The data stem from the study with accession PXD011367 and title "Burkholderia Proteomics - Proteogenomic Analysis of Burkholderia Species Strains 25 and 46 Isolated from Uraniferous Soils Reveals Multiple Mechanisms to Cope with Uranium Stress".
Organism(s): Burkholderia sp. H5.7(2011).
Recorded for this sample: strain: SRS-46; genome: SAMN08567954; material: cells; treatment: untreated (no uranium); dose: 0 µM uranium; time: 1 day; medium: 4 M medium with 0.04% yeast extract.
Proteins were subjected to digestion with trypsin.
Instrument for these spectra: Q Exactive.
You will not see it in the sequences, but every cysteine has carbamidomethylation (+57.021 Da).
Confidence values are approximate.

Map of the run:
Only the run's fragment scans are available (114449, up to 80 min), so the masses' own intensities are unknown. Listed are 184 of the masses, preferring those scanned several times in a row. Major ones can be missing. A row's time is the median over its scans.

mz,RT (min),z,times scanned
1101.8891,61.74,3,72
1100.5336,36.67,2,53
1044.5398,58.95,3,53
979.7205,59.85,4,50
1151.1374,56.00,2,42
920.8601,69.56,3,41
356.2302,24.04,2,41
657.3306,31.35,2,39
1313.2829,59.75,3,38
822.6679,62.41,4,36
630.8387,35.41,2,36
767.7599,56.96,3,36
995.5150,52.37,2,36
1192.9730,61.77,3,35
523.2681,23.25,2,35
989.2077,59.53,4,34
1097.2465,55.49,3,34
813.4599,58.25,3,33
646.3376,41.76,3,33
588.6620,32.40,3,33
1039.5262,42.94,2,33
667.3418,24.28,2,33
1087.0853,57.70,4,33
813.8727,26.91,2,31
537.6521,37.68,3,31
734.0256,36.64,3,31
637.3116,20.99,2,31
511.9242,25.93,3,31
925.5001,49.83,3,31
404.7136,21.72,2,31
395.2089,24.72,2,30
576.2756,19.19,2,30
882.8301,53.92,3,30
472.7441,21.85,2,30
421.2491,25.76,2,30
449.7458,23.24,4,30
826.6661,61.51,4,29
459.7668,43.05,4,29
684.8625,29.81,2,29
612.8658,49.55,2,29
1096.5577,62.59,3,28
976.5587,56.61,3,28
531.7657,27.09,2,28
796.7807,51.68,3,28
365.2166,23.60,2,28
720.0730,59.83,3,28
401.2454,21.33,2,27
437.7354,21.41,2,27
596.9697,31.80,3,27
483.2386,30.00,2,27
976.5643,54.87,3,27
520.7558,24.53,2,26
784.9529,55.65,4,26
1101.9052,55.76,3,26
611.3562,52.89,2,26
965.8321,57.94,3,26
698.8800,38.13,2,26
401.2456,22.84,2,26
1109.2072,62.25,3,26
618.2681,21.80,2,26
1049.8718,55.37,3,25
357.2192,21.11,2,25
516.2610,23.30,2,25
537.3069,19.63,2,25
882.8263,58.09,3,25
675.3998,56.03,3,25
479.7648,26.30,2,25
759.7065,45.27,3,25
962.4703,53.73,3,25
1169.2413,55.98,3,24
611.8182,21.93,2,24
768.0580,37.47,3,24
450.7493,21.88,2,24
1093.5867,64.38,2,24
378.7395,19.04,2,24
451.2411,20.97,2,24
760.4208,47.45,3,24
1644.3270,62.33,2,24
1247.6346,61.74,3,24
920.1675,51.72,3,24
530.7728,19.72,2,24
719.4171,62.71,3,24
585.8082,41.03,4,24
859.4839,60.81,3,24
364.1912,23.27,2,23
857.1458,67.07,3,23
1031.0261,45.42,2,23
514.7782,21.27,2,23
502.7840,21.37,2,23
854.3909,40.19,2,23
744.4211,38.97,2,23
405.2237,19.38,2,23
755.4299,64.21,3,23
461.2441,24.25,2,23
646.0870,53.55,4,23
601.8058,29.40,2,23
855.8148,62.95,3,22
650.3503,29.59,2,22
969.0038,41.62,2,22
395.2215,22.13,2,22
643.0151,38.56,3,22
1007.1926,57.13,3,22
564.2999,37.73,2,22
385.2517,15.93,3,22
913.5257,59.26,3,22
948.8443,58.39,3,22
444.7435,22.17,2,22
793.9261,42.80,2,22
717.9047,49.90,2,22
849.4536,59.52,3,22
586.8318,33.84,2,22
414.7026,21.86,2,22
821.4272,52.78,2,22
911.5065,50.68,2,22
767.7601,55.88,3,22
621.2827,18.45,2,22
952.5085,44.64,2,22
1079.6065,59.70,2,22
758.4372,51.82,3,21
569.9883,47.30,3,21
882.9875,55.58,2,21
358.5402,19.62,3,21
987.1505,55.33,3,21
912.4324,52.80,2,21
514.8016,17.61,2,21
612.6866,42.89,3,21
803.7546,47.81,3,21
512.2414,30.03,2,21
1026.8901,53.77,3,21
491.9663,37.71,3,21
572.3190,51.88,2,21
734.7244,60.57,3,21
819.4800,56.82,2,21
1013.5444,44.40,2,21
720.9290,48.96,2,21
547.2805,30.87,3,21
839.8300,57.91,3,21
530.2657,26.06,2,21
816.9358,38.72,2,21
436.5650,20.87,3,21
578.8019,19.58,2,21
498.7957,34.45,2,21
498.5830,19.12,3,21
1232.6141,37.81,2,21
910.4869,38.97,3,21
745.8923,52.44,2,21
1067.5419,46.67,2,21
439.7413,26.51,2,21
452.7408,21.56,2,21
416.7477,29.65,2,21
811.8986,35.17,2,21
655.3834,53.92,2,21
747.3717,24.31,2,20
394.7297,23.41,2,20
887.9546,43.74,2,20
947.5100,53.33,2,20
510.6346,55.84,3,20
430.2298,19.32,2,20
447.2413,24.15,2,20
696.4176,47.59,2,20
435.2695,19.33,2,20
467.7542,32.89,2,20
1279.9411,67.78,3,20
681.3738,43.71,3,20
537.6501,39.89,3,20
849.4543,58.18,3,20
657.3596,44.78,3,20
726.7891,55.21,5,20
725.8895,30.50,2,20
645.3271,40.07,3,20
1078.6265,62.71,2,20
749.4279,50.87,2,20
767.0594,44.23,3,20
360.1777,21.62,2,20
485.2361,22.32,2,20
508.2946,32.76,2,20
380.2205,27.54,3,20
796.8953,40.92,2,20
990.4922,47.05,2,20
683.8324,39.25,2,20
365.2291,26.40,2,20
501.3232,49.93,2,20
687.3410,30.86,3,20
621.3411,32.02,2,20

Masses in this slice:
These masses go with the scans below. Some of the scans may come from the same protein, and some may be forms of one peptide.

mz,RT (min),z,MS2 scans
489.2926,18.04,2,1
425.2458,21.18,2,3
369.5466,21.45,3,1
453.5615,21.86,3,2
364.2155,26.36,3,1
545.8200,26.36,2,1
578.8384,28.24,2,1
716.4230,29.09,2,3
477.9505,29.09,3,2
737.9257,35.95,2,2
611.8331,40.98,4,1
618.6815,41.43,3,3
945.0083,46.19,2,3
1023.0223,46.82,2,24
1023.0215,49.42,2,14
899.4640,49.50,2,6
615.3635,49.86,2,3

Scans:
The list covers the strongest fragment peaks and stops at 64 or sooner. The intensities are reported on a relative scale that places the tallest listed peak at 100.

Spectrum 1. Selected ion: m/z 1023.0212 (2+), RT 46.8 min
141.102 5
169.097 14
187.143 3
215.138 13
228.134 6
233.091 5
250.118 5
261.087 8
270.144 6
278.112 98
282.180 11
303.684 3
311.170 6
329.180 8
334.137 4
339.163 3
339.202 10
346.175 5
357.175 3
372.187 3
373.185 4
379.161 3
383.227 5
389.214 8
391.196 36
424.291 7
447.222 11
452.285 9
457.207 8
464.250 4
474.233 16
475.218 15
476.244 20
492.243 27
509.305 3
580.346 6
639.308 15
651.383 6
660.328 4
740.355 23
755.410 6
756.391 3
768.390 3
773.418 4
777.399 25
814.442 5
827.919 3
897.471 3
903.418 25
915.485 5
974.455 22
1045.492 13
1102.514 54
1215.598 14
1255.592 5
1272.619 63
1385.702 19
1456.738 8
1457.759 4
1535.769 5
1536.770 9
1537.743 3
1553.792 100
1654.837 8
Proposed sequence: SVSAFPAIAAPTRCPWGEK
How sure: uncertain
Also possible: SVSAFAPIAAPTRCPWGEK, outside chance
Fragment ions for the leading candidate: 1272.619 y11, 1385.702 y12, 1456.738 y13, 1553.792 y14, 777.399 y14^2, 492.243 b5, 660.328 b7, 773.418 b8, 915.485 b10, 1255.592 y11-NH3, 1535.769 y14-H2O, 1536.770 y14-NH3, 768.390 y14-H2O^2, 169.097 b2-H2O, 474.233 b5-H2O, 755.410 b8-H2O, 464.250 a5, 270.144 int APT, 282.180 int PAI

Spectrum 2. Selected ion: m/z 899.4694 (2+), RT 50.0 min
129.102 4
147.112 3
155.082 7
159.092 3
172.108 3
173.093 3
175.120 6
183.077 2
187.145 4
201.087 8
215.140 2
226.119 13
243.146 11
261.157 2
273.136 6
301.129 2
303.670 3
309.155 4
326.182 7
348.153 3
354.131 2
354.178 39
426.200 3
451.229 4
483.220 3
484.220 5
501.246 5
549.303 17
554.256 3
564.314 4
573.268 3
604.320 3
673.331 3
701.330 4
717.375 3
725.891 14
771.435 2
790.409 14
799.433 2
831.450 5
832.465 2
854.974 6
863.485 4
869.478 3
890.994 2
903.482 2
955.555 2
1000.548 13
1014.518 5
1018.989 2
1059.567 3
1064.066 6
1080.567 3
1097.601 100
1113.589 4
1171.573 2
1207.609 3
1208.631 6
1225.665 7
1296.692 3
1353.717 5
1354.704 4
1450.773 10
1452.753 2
Proposed sequence: EAFPGAQPPLPELFER
How sure: secure
Also possible: none in contention
Source protein: Class II glutamine amidotransferase (WS90_21870, A0A103ZC88, Burkholderia cepacia)
Fragment ions: 175.120 y1, 451.229 y3, 564.314 y4, 790.409 y6, 1000.548 y8, 1097.601 y9, 549.303 y9^2, 1225.665 y10, 1296.692 y11, 1353.717 y12, 1450.773 y13, 725.891 y13^2, 799.433 y14^2, 201.087 b2, 348.153 b3, 573.268 b6, 701.330 b7, 1080.567 y9-NH3, 1208.631 y10-NH3, 604.320 y10-H2O^2, 717.375 y13-NH3^2, 183.077 b2-H2O, 484.220 b5-H2O, 173.093 a2, 673.331 a7, 155.082 int PG, 226.119 int QP, 354.178 int PGAQ

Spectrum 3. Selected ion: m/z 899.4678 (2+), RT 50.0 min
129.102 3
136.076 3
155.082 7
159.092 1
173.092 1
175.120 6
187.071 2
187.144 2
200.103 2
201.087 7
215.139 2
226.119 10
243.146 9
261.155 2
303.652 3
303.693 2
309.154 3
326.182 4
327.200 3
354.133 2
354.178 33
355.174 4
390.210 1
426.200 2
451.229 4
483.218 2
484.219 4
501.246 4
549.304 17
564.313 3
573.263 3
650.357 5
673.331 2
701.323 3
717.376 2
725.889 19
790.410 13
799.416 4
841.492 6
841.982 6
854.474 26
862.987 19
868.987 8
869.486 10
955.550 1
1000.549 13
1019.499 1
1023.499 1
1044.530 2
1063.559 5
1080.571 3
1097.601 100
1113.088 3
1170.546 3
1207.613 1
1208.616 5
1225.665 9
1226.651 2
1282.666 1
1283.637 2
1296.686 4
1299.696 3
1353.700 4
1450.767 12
The same precursor as scan 2 and at about the same time. The peaks in common include scan 2's y9, y9^2, y10, y11, y12, y13, y13^2 and y14^2.
Proposed sequence: EAFPGAQPPLPELFER
How sure: secure
Also possible: none in contention
Source protein: Class II glutamine amidotransferase (WS90_21870, A0A103ZC88, Burkholderia cepacia)
Fragment ions: 175.120 y1, 451.229 y3, 564.313 y4, 790.410 y6, 1000.549 y8, 1097.601 y9, 549.304 y9^2, 1225.665 y10, 1296.686 y11, 1353.700 y12, 1450.767 y13, 725.889 y13^2, 799.416 y14^2, 201.087 b2, 573.263 b6, 701.323 b7, 1080.571 y9-NH3, 1208.616 y10-NH3, 717.376 y13-NH3^2, 484.219 b5-H2O, 173.092 a2, 673.331 a7, 155.082 int PG, 200.103 int AQ, 226.119 int QP, 354.178 int PGAQ

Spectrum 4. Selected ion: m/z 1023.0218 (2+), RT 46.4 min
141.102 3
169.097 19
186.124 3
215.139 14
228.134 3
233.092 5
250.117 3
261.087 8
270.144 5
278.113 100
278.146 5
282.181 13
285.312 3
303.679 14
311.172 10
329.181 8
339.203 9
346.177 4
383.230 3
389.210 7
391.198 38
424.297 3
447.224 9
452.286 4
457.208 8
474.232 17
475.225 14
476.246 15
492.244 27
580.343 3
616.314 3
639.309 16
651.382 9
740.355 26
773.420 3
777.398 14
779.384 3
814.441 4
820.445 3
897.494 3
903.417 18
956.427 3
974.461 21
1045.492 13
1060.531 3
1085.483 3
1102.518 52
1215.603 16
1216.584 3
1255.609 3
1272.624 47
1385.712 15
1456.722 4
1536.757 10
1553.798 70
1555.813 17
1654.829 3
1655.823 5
Proposed sequence: unassigned

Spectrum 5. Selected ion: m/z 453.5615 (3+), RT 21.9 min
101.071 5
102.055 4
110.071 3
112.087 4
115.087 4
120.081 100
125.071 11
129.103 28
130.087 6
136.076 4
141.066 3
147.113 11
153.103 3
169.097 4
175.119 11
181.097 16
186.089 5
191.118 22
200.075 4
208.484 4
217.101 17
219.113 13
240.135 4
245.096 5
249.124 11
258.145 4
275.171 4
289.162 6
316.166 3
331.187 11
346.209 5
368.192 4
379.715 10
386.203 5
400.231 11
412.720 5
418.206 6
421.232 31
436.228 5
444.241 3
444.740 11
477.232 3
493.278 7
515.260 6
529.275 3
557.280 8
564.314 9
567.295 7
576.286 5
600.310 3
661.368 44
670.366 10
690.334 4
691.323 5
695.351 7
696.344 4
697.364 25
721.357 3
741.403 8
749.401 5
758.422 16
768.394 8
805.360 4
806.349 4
Proposed sequence: FEGEKAPAEPQR
How sure: secure
Also possible: none in contention
Source protein: a variant or close relative of Dihydrolipoyl dehydrogenase (WS90_21670, A0A118KZ44, Burkholderia cepacia)
Fragment ions: 175.119 y1, 400.231 y3, 529.275 y4, 600.310 y5, 697.364 y6, 768.394 y7, 249.124 a2, 240.135 int APA, 386.203 int GEKA, 101.071 imm Q, 102.055 imm E, 112.087 imm R-NH3, 120.081 imm F

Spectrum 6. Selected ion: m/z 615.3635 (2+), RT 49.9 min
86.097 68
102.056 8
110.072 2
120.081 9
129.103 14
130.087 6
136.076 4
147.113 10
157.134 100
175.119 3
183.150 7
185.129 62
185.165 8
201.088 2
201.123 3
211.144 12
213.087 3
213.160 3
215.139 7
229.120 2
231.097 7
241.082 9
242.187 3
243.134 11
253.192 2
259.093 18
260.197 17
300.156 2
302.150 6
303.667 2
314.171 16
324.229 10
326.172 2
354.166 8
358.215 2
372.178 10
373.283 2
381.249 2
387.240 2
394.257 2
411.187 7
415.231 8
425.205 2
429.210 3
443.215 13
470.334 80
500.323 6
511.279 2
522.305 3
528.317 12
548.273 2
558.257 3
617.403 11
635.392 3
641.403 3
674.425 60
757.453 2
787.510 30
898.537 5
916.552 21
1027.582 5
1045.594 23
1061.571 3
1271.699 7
Proposed sequence: ALEELGFPLLK
How sure: secure
Also possible: none in contention
Source protein: CobQ/CobB/MinD/ParA nucleotide binding domain protein (DM43_2029, A0AA88Z593, Burkholderia cepacia)
Fragment ions: 147.113 y1, 260.197 y2, 373.283 y3, 470.334 y4, 617.403 y5, 674.425 y6, 787.510 y7, 394.257 y7^2, 916.552 y8, 1045.594 y9, 185.129 b2, 314.171 b3, 443.215 b4, 129.103 y1-H2O, 130.087 y1-NH3, 242.187 y2-H2O, 898.537 y8-H2O, 1027.582 y9-H2O, 425.205 b4-H2O, 157.134 a2, 183.150 int PL-CO, 211.144 int PL, 215.139 int LE-CO, 231.097 int EE-CO, 241.082 int EE-H2O, 243.134 int LE, 259.093 int EE, 300.156 int ELG, 302.150 int GFP, 324.229 int PLL, 354.166 int LEE-H2O, 358.215 int FPL, 372.178 int LEE, 415.231 int LGFP, 86.097 imm L/I, 102.056 imm E, 120.081 imm F

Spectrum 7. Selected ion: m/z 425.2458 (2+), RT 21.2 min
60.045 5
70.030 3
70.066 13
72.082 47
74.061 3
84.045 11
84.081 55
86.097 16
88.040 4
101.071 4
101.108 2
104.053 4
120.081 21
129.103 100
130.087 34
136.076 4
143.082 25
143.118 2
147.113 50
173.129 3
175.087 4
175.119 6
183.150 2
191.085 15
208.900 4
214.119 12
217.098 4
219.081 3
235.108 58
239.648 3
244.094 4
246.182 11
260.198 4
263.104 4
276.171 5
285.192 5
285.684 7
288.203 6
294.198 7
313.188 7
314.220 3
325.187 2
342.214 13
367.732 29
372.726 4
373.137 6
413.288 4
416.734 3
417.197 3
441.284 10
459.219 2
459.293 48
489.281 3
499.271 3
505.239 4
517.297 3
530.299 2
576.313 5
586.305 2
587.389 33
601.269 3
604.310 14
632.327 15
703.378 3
Proposed sequence: DFKGGVVK
How sure: secure
Also possible: none in contention
Source protein: Dihydrolipoyl dehydrogenase (WS90_21670, A0A118KZ44, Burkholderia cepacia)
Fragment ions: 147.113 y1, 246.182 y2, 459.293 y5, 587.389 y6, 294.198 y6^2, 367.732 y7^2, 263.104 b2, 505.239 b5, 604.310 b6, 703.378 b7, 129.103 y1-H2O, 130.087 y1-NH3, 285.684 y6-NH3^2, 586.305 b6-H2O, 88.040 a1, 235.108 a2, 576.313 a6, 416.734 precursor-NH3^2, 214.119 int GGV, 276.171 int FK, 313.188 int GGVV, 342.214 int KGGV, 72.082 imm V, 84.081 imm K-NH3, 101.108 imm K, 120.081 imm F

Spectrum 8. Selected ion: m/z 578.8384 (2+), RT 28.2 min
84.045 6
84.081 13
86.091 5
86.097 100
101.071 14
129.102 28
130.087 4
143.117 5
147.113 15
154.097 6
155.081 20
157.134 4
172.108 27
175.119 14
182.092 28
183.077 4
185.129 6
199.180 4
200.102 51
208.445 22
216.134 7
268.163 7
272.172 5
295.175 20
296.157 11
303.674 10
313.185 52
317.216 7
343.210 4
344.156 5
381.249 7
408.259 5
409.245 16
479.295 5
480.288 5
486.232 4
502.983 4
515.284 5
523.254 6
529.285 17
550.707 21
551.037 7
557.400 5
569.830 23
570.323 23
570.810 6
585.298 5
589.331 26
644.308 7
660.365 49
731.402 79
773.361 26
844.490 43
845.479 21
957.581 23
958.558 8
Proposed sequence: QAIIAAGSQAVK
How sure: secure
Also possible: none in contention
Source protein: Dihydrolipoyl dehydrogenase (WS90_21670, A0A118KZ44, Burkholderia cepacia)
Fragment ions: 147.113 y1, 317.216 y3, 589.331 y6, 660.365 y7, 731.402 y8, 844.490 y9, 957.581 y10, 479.295 y10^2, 200.102 b2, 313.185 b3, 129.102 y1-H2O, 130.087 y1-NH3, 515.284 y5-NH3, 182.092 b2-H2O, 183.077 b2-NH3, 295.175 b3-H2O, 296.157 b3-NH3, 408.259 b4-H2O, 409.245 b4-NH3, 480.288 b5-NH3, 101.071 a1, 172.108 a2, 569.830 precursor-H2O^2, 570.323 precursor-NH3^2, 157.134 int AI-CO, 185.129 int AI, 344.156 int AGSQ, 84.045 imm Q-NH3, 84.081 imm K-NH3, 86.097 imm L/I

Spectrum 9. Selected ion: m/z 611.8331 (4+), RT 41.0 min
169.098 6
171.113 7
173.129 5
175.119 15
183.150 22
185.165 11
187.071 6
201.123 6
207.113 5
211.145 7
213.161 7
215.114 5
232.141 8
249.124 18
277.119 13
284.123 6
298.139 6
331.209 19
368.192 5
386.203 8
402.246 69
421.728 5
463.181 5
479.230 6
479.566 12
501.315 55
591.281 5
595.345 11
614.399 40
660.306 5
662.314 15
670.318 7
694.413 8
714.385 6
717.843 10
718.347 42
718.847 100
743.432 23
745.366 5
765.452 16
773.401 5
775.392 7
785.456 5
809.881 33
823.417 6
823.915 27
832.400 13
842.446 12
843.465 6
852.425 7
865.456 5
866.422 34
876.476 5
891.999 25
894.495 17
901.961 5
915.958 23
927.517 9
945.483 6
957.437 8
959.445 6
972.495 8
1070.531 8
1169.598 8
Proposed sequence: FEGEKAPAEPQRYDLVLVAVGR
How sure: secure
Also possible: none in contention
Source protein: a variant or close relative of Dihydrolipoyl dehydrogenase (WS90_21670, A0A118KZ44, Burkholderia cepacia)
Fragment ions: 175.119 y1, 232.141 y2, 331.209 y3, 402.246 y4, 501.315 y5, 614.399 y6, 743.432 y13^2, 843.465 y15^2, 891.999 y16^2, 927.517 y17^2, 277.119 b2, 463.181 b4, 591.281 b5, 662.314 b6, 959.445 b9, 809.881 b14^2, 866.422 b15^2, 915.958 b16^2, 972.495 b17^2, 215.114 y2-NH3, 249.124 a2, 169.098 int AP, 171.113 int VA, 185.165 int LV-CO, 187.071 int EG, 213.161 int LV, 298.139 int PAE, 386.203 int GEKA

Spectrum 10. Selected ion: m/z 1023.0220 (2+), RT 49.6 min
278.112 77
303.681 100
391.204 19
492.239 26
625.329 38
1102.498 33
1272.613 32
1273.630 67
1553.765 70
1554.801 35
Proposed sequence: SVSAFAPIAAPTRCPWGEK
How sure: uncertain
Also possible: none in contention
Source protein: S-formylglutathione hydrolase (fghA, A0A8I1DRH2, Burkholderia cepacia), if the peptide is right
Fragment ions: 1272.613 y11, 1553.765 y14, 492.239 b5

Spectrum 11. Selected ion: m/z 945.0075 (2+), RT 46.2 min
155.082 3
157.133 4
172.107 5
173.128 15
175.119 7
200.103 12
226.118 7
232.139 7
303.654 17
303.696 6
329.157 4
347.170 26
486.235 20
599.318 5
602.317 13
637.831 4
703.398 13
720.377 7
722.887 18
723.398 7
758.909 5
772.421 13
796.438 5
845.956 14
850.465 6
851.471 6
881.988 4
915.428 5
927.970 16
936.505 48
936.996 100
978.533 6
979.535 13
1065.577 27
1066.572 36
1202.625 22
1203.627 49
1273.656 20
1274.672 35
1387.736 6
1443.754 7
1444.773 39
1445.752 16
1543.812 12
Proposed sequence: none found

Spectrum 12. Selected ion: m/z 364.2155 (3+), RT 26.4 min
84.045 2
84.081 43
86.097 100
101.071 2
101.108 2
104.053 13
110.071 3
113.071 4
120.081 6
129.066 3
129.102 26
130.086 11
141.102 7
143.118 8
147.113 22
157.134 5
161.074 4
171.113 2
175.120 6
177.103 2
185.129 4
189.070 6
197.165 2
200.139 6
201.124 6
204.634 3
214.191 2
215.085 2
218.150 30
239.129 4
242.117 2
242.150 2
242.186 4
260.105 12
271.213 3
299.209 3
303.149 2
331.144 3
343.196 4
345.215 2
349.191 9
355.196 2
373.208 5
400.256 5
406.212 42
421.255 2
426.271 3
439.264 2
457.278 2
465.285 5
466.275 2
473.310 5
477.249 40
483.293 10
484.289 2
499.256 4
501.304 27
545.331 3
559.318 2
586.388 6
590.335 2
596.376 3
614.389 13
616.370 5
Proposed sequence: KLTTGLAGMAK
How sure: secure
Also possible: none in contention
Source protein: Dihydrolipoyl dehydrogenase (WS90_21670, A0A118KZ44, Burkholderia cepacia)
Fragment ions: 147.113 y1, 218.150 y2, 349.191 y3, 406.212 y4, 477.249 y5, 239.129 y5^2, 590.335 y6, 242.186 b2, 501.304 b5, 614.389 b6, 129.102 y1-H2O, 130.086 y1-NH3, 200.139 y2-H2O, 201.124 y2-NH3, 426.271 b4-H2O, 483.293 b5-H2O, 242.150 b5-H2O^2, 596.376 b6-H2O, 101.108 a1, 214.191 a2, 473.310 a5, 101.071 int AG-CO, 129.066 int AG, 143.118 int GL-CO, 157.134 int LA-CO, 161.074 int GM-CO, 171.113 int GL, 185.129 int LA, 189.070 int GM, 260.105 int AGM, 331.144 int AGMA, 343.196 int TGLA, 373.208 int LTTG, 84.081 imm K-NH3, 86.097 imm L/I, 104.053 imm M

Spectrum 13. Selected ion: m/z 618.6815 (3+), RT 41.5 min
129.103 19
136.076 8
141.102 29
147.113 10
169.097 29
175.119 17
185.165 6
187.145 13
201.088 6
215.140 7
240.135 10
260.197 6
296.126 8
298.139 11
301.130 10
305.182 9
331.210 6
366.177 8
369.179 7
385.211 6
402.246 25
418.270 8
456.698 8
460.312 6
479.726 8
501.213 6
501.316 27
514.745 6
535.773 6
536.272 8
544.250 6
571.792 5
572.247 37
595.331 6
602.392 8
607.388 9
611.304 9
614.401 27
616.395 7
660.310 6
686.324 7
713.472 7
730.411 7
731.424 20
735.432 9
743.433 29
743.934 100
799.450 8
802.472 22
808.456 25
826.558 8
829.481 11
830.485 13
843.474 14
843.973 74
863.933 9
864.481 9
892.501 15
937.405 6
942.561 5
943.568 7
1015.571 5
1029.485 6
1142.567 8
Compared with scan 9, the neutral mass is about 590.28 Da lighter. Recurring here: that scan's y1, y3, y4, y5, y6, y13^2 and y15^2. Shifted by that mass, divided by the ion's charge: that scan's b14^2 to 514.745 (b9^2 here).
Proposed sequence: APAEPQRYDLVLVAVGR
How sure: secure
Also possible: none in contention
Source protein: a variant or close relative of Dihydrolipoyl dehydrogenase (WS90_21670, A0A118KZ44, Burkholderia cepacia)
Fragment ions: 175.119 y1, 331.210 y3, 402.246 y4, 501.316 y5, 614.401 y6, 713.472 y7, 826.558 y8, 743.433 y13^2, 843.474 y15^2, 169.097 b2, 240.135 b3, 369.179 b4, 514.745 b9^2, 141.102 a2, 298.139 int PAE, 660.310 int PQRYD, 136.076 imm Y

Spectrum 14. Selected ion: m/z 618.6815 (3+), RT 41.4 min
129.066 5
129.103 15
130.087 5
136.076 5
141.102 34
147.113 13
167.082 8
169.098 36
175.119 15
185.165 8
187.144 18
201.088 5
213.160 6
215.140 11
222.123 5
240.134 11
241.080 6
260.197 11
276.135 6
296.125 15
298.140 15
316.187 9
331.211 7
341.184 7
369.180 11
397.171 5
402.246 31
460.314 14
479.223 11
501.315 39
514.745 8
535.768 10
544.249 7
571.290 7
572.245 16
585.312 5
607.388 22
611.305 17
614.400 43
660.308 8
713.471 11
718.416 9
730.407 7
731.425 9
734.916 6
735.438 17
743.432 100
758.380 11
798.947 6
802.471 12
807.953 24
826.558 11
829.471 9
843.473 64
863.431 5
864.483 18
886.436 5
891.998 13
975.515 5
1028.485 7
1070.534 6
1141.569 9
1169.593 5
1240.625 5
Same precursor as scan 13 and at about the same time. Recurring here: that scan's y3, y4, y5, y6, y7, y8, y13^2 and y15^2.
Proposed sequence: APAEPQRYDLVLVAVGR
How sure: secure
Also possible: none in contention
Source protein: a variant or close relative of Dihydrolipoyl dehydrogenase (WS90_21670, A0A118KZ44, Burkholderia cepacia)
Fragment ions: 175.119 y1, 331.211 y3, 402.246 y4, 501.315 y5, 614.400 y6, 713.471 y7, 826.558 y8, 743.432 y13^2, 807.953 y14^2, 843.473 y15^2, 891.998 y16^2, 169.098 b2, 240.134 b3, 369.180 b4, 1028.485 b9, 514.745 b9^2, 1141.569 b10, 571.290 b10^2, 1240.625 b11, 734.916 y13-NH3^2, 798.947 y14-H2O^2, 222.123 b3-H2O, 141.102 a2, 341.184 a4, 185.165 int LV-CO, 201.088 int AE, 213.160 int LV, 298.140 int PAE, 660.308 int PQRYD, 136.076 imm Y

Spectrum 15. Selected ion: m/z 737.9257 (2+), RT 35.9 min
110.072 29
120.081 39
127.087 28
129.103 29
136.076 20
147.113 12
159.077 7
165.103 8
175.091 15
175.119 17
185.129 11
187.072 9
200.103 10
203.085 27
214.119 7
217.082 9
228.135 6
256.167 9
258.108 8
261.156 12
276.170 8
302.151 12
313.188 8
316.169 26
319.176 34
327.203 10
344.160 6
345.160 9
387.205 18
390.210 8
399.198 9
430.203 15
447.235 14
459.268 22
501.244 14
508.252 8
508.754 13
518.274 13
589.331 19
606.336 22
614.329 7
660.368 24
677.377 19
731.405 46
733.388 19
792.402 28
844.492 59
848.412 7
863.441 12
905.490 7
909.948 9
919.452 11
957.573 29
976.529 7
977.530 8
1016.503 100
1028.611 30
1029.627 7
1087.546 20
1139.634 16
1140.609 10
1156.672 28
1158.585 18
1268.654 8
Against scan 8, the neutral mass is about 318.17 Da heavier. Recurring here: scan 8's y1, y6, y7, y8, y9 and y10. Moved by the same mass: scan 8's b2 to 518.274 (b4 here).
Proposed sequence: FK[+43.0058]QAIIAAGSQAVK
How sure: probable
Also possible: none in contention
Source protein: Dihydrolipoyl dehydrogenase (WS90_21670, A0A118KZ44, Burkholderia cepacia)
Fragment ions: 147.113 y1, 589.331 y6, 660.368 y7, 731.405 y8, 844.492 y9, 957.573 y10, 1028.611 y11, 1156.672 y12, 319.176 b2, 447.235 b3, 518.274 b4, 129.103 y1-H2O, 1139.634 y12-NH3, 302.151 b2-NH3, 501.244 b4-NH3, 614.329 b5-NH3, 1140.609 b11-H2O, 606.336 b12-H2O^2, 200.103 int AAG, 256.167 int IAA, 313.188 int QAI, 344.160 int AGSQ, 120.081 imm F

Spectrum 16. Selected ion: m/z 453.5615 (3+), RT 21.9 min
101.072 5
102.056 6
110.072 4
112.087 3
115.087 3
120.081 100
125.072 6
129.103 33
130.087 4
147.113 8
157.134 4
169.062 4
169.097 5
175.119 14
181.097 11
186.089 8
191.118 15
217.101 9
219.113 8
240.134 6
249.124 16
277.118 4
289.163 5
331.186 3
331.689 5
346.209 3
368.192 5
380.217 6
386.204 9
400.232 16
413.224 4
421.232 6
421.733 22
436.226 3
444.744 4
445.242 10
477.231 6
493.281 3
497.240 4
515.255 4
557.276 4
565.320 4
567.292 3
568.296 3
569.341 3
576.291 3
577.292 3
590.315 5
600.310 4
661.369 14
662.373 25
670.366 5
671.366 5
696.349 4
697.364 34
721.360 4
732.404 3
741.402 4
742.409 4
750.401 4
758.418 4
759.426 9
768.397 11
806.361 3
The same precursor as scan 5 and at about the same time. Shared peaks include scan 5's y1, y3, y5, y6 and y7.
Proposed sequence: FEGEKAPAEPQR
How sure: secure
Also possible: none in contention
Source protein: a variant or close relative of Dihydrolipoyl dehydrogenase (WS90_21670, A0A118KZ44, Burkholderia cepacia)
Fragment ions: 175.119 y1, 400.232 y3, 600.310 y5, 697.364 y6, 768.397 y7, 277.118 b2, 249.124 a2, 240.134 int APA, 386.204 int GEKA, 101.072 imm Q, 102.056 imm E, 112.087 imm R-NH3, 120.081 imm F

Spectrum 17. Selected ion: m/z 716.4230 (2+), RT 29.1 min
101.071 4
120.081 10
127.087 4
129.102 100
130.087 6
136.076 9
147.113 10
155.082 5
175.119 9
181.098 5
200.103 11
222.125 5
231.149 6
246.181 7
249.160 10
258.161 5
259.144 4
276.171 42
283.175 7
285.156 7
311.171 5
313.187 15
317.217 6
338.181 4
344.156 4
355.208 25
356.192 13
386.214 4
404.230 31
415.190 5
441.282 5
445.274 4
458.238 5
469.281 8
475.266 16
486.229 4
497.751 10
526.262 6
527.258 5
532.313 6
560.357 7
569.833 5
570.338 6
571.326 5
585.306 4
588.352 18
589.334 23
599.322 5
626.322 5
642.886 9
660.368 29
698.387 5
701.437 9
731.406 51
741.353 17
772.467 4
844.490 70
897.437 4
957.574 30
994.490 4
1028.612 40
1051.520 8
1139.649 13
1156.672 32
Compared with scan 15, this peptide measures about 43.01 Da lighter. The peaks in common include scan 15's y1, y6, y7, y8, y9, y10, y11 and y12. Moved by the same mass: that scan's b2 to 276.171, b3 to 404.230, b4 to 475.266.
Proposed sequence: FKQAIIAAGSQAVK
How sure: secure
Also possible: none in contention
Source protein: Dihydrolipoyl dehydrogenase (WS90_21670, A0A118KZ44, Burkholderia cepacia)
Fragment ions: 147.113 y1, 246.181 y2, 317.217 y3, 445.274 y4, 532.313 y5, 589.334 y6, 660.368 y7, 731.406 y8, 844.490 y9, 957.574 y10, 1028.612 y11, 1156.672 y12, 642.886 y13^2, 276.171 b2, 404.230 b3, 475.266 b4, 588.352 b5, 701.437 b6, 772.467 b7, 129.102 y1-H2O, 130.087 y1-NH3, 1139.649 y12-NH3, 569.833 y12-H2O^2, 258.161 b2-H2O, 259.144 b2-NH3, 458.238 b4-NH3, 570.338 b5-H2O, 571.326 b5-NH3, 560.357 a5, 200.103 int QA, 313.187 int QAI, 344.156 int AGSQ, 441.282 int KQAI, 101.071 imm Q, 120.081 imm F

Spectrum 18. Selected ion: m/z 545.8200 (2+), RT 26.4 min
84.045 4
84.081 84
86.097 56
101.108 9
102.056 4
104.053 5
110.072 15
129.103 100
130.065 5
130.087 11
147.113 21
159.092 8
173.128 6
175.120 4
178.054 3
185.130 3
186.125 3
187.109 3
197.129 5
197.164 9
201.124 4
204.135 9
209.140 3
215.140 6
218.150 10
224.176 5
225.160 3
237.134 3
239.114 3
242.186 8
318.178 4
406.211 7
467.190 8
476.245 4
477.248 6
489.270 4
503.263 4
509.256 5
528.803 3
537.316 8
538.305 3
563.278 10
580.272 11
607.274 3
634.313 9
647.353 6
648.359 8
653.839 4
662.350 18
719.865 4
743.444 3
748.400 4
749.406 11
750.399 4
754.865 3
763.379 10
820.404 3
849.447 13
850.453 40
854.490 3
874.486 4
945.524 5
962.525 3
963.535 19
The same neutral mass as scan 12, in a different charge state and at about the same time. Recurring here: that scan's b2, y1, y2, y4 and y5.
Proposed sequence: KLTTGLAGMAK
How sure: secure
Also possible: none in contention
Source protein: Dihydrolipoyl dehydrogenase (WS90_21670, A0A118KZ44, Burkholderia cepacia)
Fragment ions: 147.113 y1, 218.150 y2, 406.211 y4, 477.248 y5, 647.353 y7, 748.400 y8, 849.447 y9, 962.525 y10, 242.186 b2, 129.103 y1-H2O, 130.087 y1-NH3, 201.124 y2-NH3, 224.176 b2-H2O, 225.160 b2-NH3, 101.108 a1, 84.081 imm K-NH3, 86.097 imm L/I, 104.053 imm M

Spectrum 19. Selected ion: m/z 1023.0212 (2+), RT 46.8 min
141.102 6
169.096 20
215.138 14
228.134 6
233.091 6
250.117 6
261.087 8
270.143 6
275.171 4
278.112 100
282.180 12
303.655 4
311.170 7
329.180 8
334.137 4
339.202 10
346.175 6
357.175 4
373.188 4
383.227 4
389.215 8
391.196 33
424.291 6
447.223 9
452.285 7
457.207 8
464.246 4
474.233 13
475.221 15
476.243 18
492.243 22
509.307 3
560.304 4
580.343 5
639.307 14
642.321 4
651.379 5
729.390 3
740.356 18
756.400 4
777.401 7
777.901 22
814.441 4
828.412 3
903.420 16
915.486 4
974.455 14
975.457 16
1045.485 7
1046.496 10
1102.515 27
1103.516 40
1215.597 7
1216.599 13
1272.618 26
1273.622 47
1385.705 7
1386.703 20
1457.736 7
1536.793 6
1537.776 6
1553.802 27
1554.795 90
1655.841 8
Proposed sequence: SVSAFAPIAAPTRCPWGEK
How sure: uncertain
Also possible: none in contention
Source protein: S-formylglutathione hydrolase (fghA, A0A8I1DRH2, Burkholderia cepacia), if the peptide is right
Fragment ions: 1272.618 y11, 1385.705 y12, 1553.802 y14, 777.401 y14^2, 492.243 b5, 915.486 b10, 1536.793 y14-NH3, 169.096 b2-H2O, 474.233 b5-H2O, 642.321 b7-H2O

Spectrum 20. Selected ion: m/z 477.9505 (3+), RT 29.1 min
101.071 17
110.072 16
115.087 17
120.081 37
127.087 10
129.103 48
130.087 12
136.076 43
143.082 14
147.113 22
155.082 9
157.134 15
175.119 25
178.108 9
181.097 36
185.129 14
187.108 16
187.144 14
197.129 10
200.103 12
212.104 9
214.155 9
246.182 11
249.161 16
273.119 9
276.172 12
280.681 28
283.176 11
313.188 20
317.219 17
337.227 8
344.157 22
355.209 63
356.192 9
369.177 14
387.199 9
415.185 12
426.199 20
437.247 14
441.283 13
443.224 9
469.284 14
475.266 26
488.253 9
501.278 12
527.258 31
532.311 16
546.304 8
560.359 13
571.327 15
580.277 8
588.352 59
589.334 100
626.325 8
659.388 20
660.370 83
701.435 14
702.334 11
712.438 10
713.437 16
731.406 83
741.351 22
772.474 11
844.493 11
The same neutral mass as scan 17, in a different charge state and at about the same time. Shared peaks include scan 17's y1, y2, y3, y5, y6, y7, y8 and y9.
Proposed sequence: FKQAIIAAGSQAVK
How sure: secure
Also possible: none in contention
Source protein: Dihydrolipoyl dehydrogenase (WS90_21670, A0A118KZ44, Burkholderia cepacia)
Fragment ions: 147.113 y1, 246.182 y2, 317.219 y3, 532.311 y5, 589.334 y6, 660.370 y7, 731.406 y8, 844.493 y9, 276.172 b2, 475.266 b4, 588.352 b5, 701.435 b6, 772.474 b7, 129.103 y1-H2O, 130.087 y1-NH3, 387.199 b3-NH3, 571.327 b5-NH3, 560.359 a5, 115.087 int AA-CO, 143.082 int AA, 157.134 int AI-CO, 185.129 int AI, 200.103 int QA, 273.119 int GSQ, 313.188 int QAI, 344.157 int AGSQ, 441.283 int KQAI, 101.071 imm Q, 120.081 imm F

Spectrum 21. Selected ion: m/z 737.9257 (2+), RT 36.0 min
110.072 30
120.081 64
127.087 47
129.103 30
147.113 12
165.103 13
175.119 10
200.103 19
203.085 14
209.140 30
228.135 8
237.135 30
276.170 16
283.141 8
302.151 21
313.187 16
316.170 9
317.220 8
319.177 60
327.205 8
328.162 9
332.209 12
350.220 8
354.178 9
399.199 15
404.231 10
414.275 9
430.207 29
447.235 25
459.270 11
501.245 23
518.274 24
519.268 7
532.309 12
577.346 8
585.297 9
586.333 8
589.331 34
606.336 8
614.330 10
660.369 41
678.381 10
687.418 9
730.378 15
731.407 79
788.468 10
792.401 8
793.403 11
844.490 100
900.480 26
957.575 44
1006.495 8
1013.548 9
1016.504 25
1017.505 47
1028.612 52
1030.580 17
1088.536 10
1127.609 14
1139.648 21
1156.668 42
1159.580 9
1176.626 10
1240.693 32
The same precursor as scan 15 and at about the same time. The peaks in common include scan 15's y1, y6, y7, y8, y9, y10, y11 and y12.
Proposed sequence: FK[+43.0058]QAIIAAGSQAVK
How sure: probable
Also possible: none in contention
Source protein: Dihydrolipoyl dehydrogenase (WS90_21670, A0A118KZ44, Burkholderia cepacia)
Fragment ions: 147.113 y1, 317.220 y3, 532.309 y5, 589.331 y6, 660.369 y7, 731.407 y8, 844.490 y9, 957.575 y10, 1028.612 y11, 1156.668 y12, 319.177 b2, 447.235 b3, 518.274 b4, 129.103 y1-H2O, 1139.648 y12-NH3, 302.151 b2-NH3, 430.207 b3-NH3, 501.245 b4-NH3, 614.330 b5-NH3, 1013.548 b10-NH3, 606.336 b12-H2O^2, 200.103 int QA, 313.187 int QAI, 120.081 imm F

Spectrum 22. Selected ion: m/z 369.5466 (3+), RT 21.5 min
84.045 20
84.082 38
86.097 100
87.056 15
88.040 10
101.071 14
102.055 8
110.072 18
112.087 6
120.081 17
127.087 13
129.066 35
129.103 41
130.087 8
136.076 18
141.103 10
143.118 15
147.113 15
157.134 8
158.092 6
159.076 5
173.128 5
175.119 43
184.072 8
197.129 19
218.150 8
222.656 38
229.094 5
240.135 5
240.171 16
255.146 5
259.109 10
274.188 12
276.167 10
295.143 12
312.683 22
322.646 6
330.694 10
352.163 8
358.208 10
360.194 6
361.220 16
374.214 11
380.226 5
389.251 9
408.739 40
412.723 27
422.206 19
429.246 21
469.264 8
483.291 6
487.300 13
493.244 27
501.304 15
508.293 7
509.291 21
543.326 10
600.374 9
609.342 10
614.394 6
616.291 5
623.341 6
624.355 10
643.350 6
Against scan 18, the neutral mass is about 15.99 Da heavier. Recurring here: that scan's y1 and y2. Shifted by that mass: scan 18's y4 to 422.206, y5 to 493.244.
Proposed sequence: KLTTGLAGM[+15.9949]AK
How sure: secure
Also possible: none in contention
Source protein: Dihydrolipoyl dehydrogenase (WS90_21670, A0A118KZ44, Burkholderia cepacia)
Fragment ions: 147.113 y1, 218.150 y2, 422.206 y4, 493.244 y5, 501.304 b5, 614.394 b6, 129.103 y1-H2O, 130.087 y1-NH3, 358.208 y4-CH4SO, 429.246 y5-CH4SO, 483.291 b5-H2O, 84.082 imm K-NH3, 86.097 imm L/I

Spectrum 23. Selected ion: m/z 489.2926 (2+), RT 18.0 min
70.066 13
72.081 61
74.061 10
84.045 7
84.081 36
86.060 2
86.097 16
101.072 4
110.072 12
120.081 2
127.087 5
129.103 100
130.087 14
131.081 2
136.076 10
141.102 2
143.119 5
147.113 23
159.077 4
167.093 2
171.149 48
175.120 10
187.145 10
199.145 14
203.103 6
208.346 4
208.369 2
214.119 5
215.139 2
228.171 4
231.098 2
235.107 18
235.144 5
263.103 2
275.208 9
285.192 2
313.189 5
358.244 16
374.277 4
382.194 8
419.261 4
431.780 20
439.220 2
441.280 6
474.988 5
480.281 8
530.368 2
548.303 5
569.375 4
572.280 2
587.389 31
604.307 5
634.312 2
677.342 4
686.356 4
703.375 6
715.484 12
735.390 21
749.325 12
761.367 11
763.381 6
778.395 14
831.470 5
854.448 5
Relative to scan 7, this peptide measures about 128.09 Da heavier. Shared peaks include scan 7's b2, b6, b7 and y1. Shifted by that mass, divided by the ion's charge: that scan's y2 to 374.277 (y3 here), y5 to 587.389 (y6 here), y6 to 715.484 (y7 here), y6^2 to 358.244 (y7^2 here), y7^2 to 431.780 (y8^2 here).
Proposed sequence: DFKGGVVKK
How sure: secure
Also possible: none in contention
Source protein: Dihydrolipoyl dehydrogenase (WS90_21670, A0A118KZ44, Burkholderia cepacia)
Fragment ions: 147.113 y1, 275.208 y2, 374.277 y3, 530.368 y5, 587.389 y6, 715.484 y7, 358.244 y7^2, 431.780 y8^2, 263.103 b2, 604.307 b6, 703.375 b7, 831.470 b8, 129.103 y1-H2O, 130.087 y1-NH3, 686.356 b7-NH3, 235.107 a2, 214.119 int GGV, 313.189 int GGVV, 72.081 imm V, 84.081 imm K-NH3, 120.081 imm F

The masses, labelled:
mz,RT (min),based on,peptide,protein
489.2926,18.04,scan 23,DFKGGVVKK,Dihydrolipoyl dehydrogenase (A0A118KZ44)
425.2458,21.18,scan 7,DFKGGVVK,Dihydrolipoyl dehydrogenase (A0A118KZ44)
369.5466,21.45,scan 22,KLTTGLAGM[+15.9949]AK,Dihydrolipoyl dehydrogenase (A0A118KZ44)
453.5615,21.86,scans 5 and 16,FEGEKAPAEPQR,a variant or close relative of Dihydrolipoyl dehydrogenase (A0A118KZ44)
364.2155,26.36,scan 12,KLTTGLAGMAK,Dihydrolipoyl dehydrogenase (A0A118KZ44)
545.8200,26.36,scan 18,KLTTGLAGMAK,Dihydrolipoyl dehydrogenase (A0A118KZ44)
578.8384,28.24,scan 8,QAIIAAGSQAVK,Dihydrolipoyl dehydrogenase (A0A118KZ44)
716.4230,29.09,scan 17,FKQAIIAAGSQAVK,Dihydrolipoyl dehydrogenase (A0A118KZ44)
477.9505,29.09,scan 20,FKQAIIAAGSQAVK,Dihydrolipoyl dehydrogenase (A0A118KZ44)
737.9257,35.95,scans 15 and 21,FK[+43.0058]QAIIAAGSQAVK,Dihydrolipoyl dehydrogenase (A0A118KZ44)
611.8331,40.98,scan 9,FEGEKAPAEPQRYDLVLVAVGR,a variant or close relative of Dihydrolipoyl dehydrogenase (A0A118KZ44)
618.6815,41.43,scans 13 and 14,APAEPQRYDLVLVAVGR,a variant or close relative of Dihydrolipoyl dehydrogenase (A0A118KZ44)
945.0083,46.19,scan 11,unknown,-
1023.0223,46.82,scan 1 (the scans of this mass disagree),SVSAFPAIAAPTRCPWGEK (uncertain),-
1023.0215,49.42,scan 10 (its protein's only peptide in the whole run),SVSAFAPIAAPTRCPWGEK (uncertain),"fghA, if the peptide is right (rests on one peptide)"
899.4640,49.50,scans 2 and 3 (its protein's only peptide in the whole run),EAFPGAQPPLPELFER,Class II glutamine amidotransferase (A0A103ZC88) (rests on one peptide)
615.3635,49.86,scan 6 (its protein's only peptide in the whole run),ALEELGFPLLK,CobQ/CobB/MinD/ParA nucleotide binding domain protein (A0AA88Z593) (rests on one peptide)

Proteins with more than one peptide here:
- Scans 5, 7, 8, 9, 12, 13, 14, 15, 16, 17, 18, 20, 21, 22 and 23: 8 peptides of Dihydrolipoyl dehydrogenase (WS90_21670, A0A118KZ44, Burkholderia cepacia) or of its close relatives.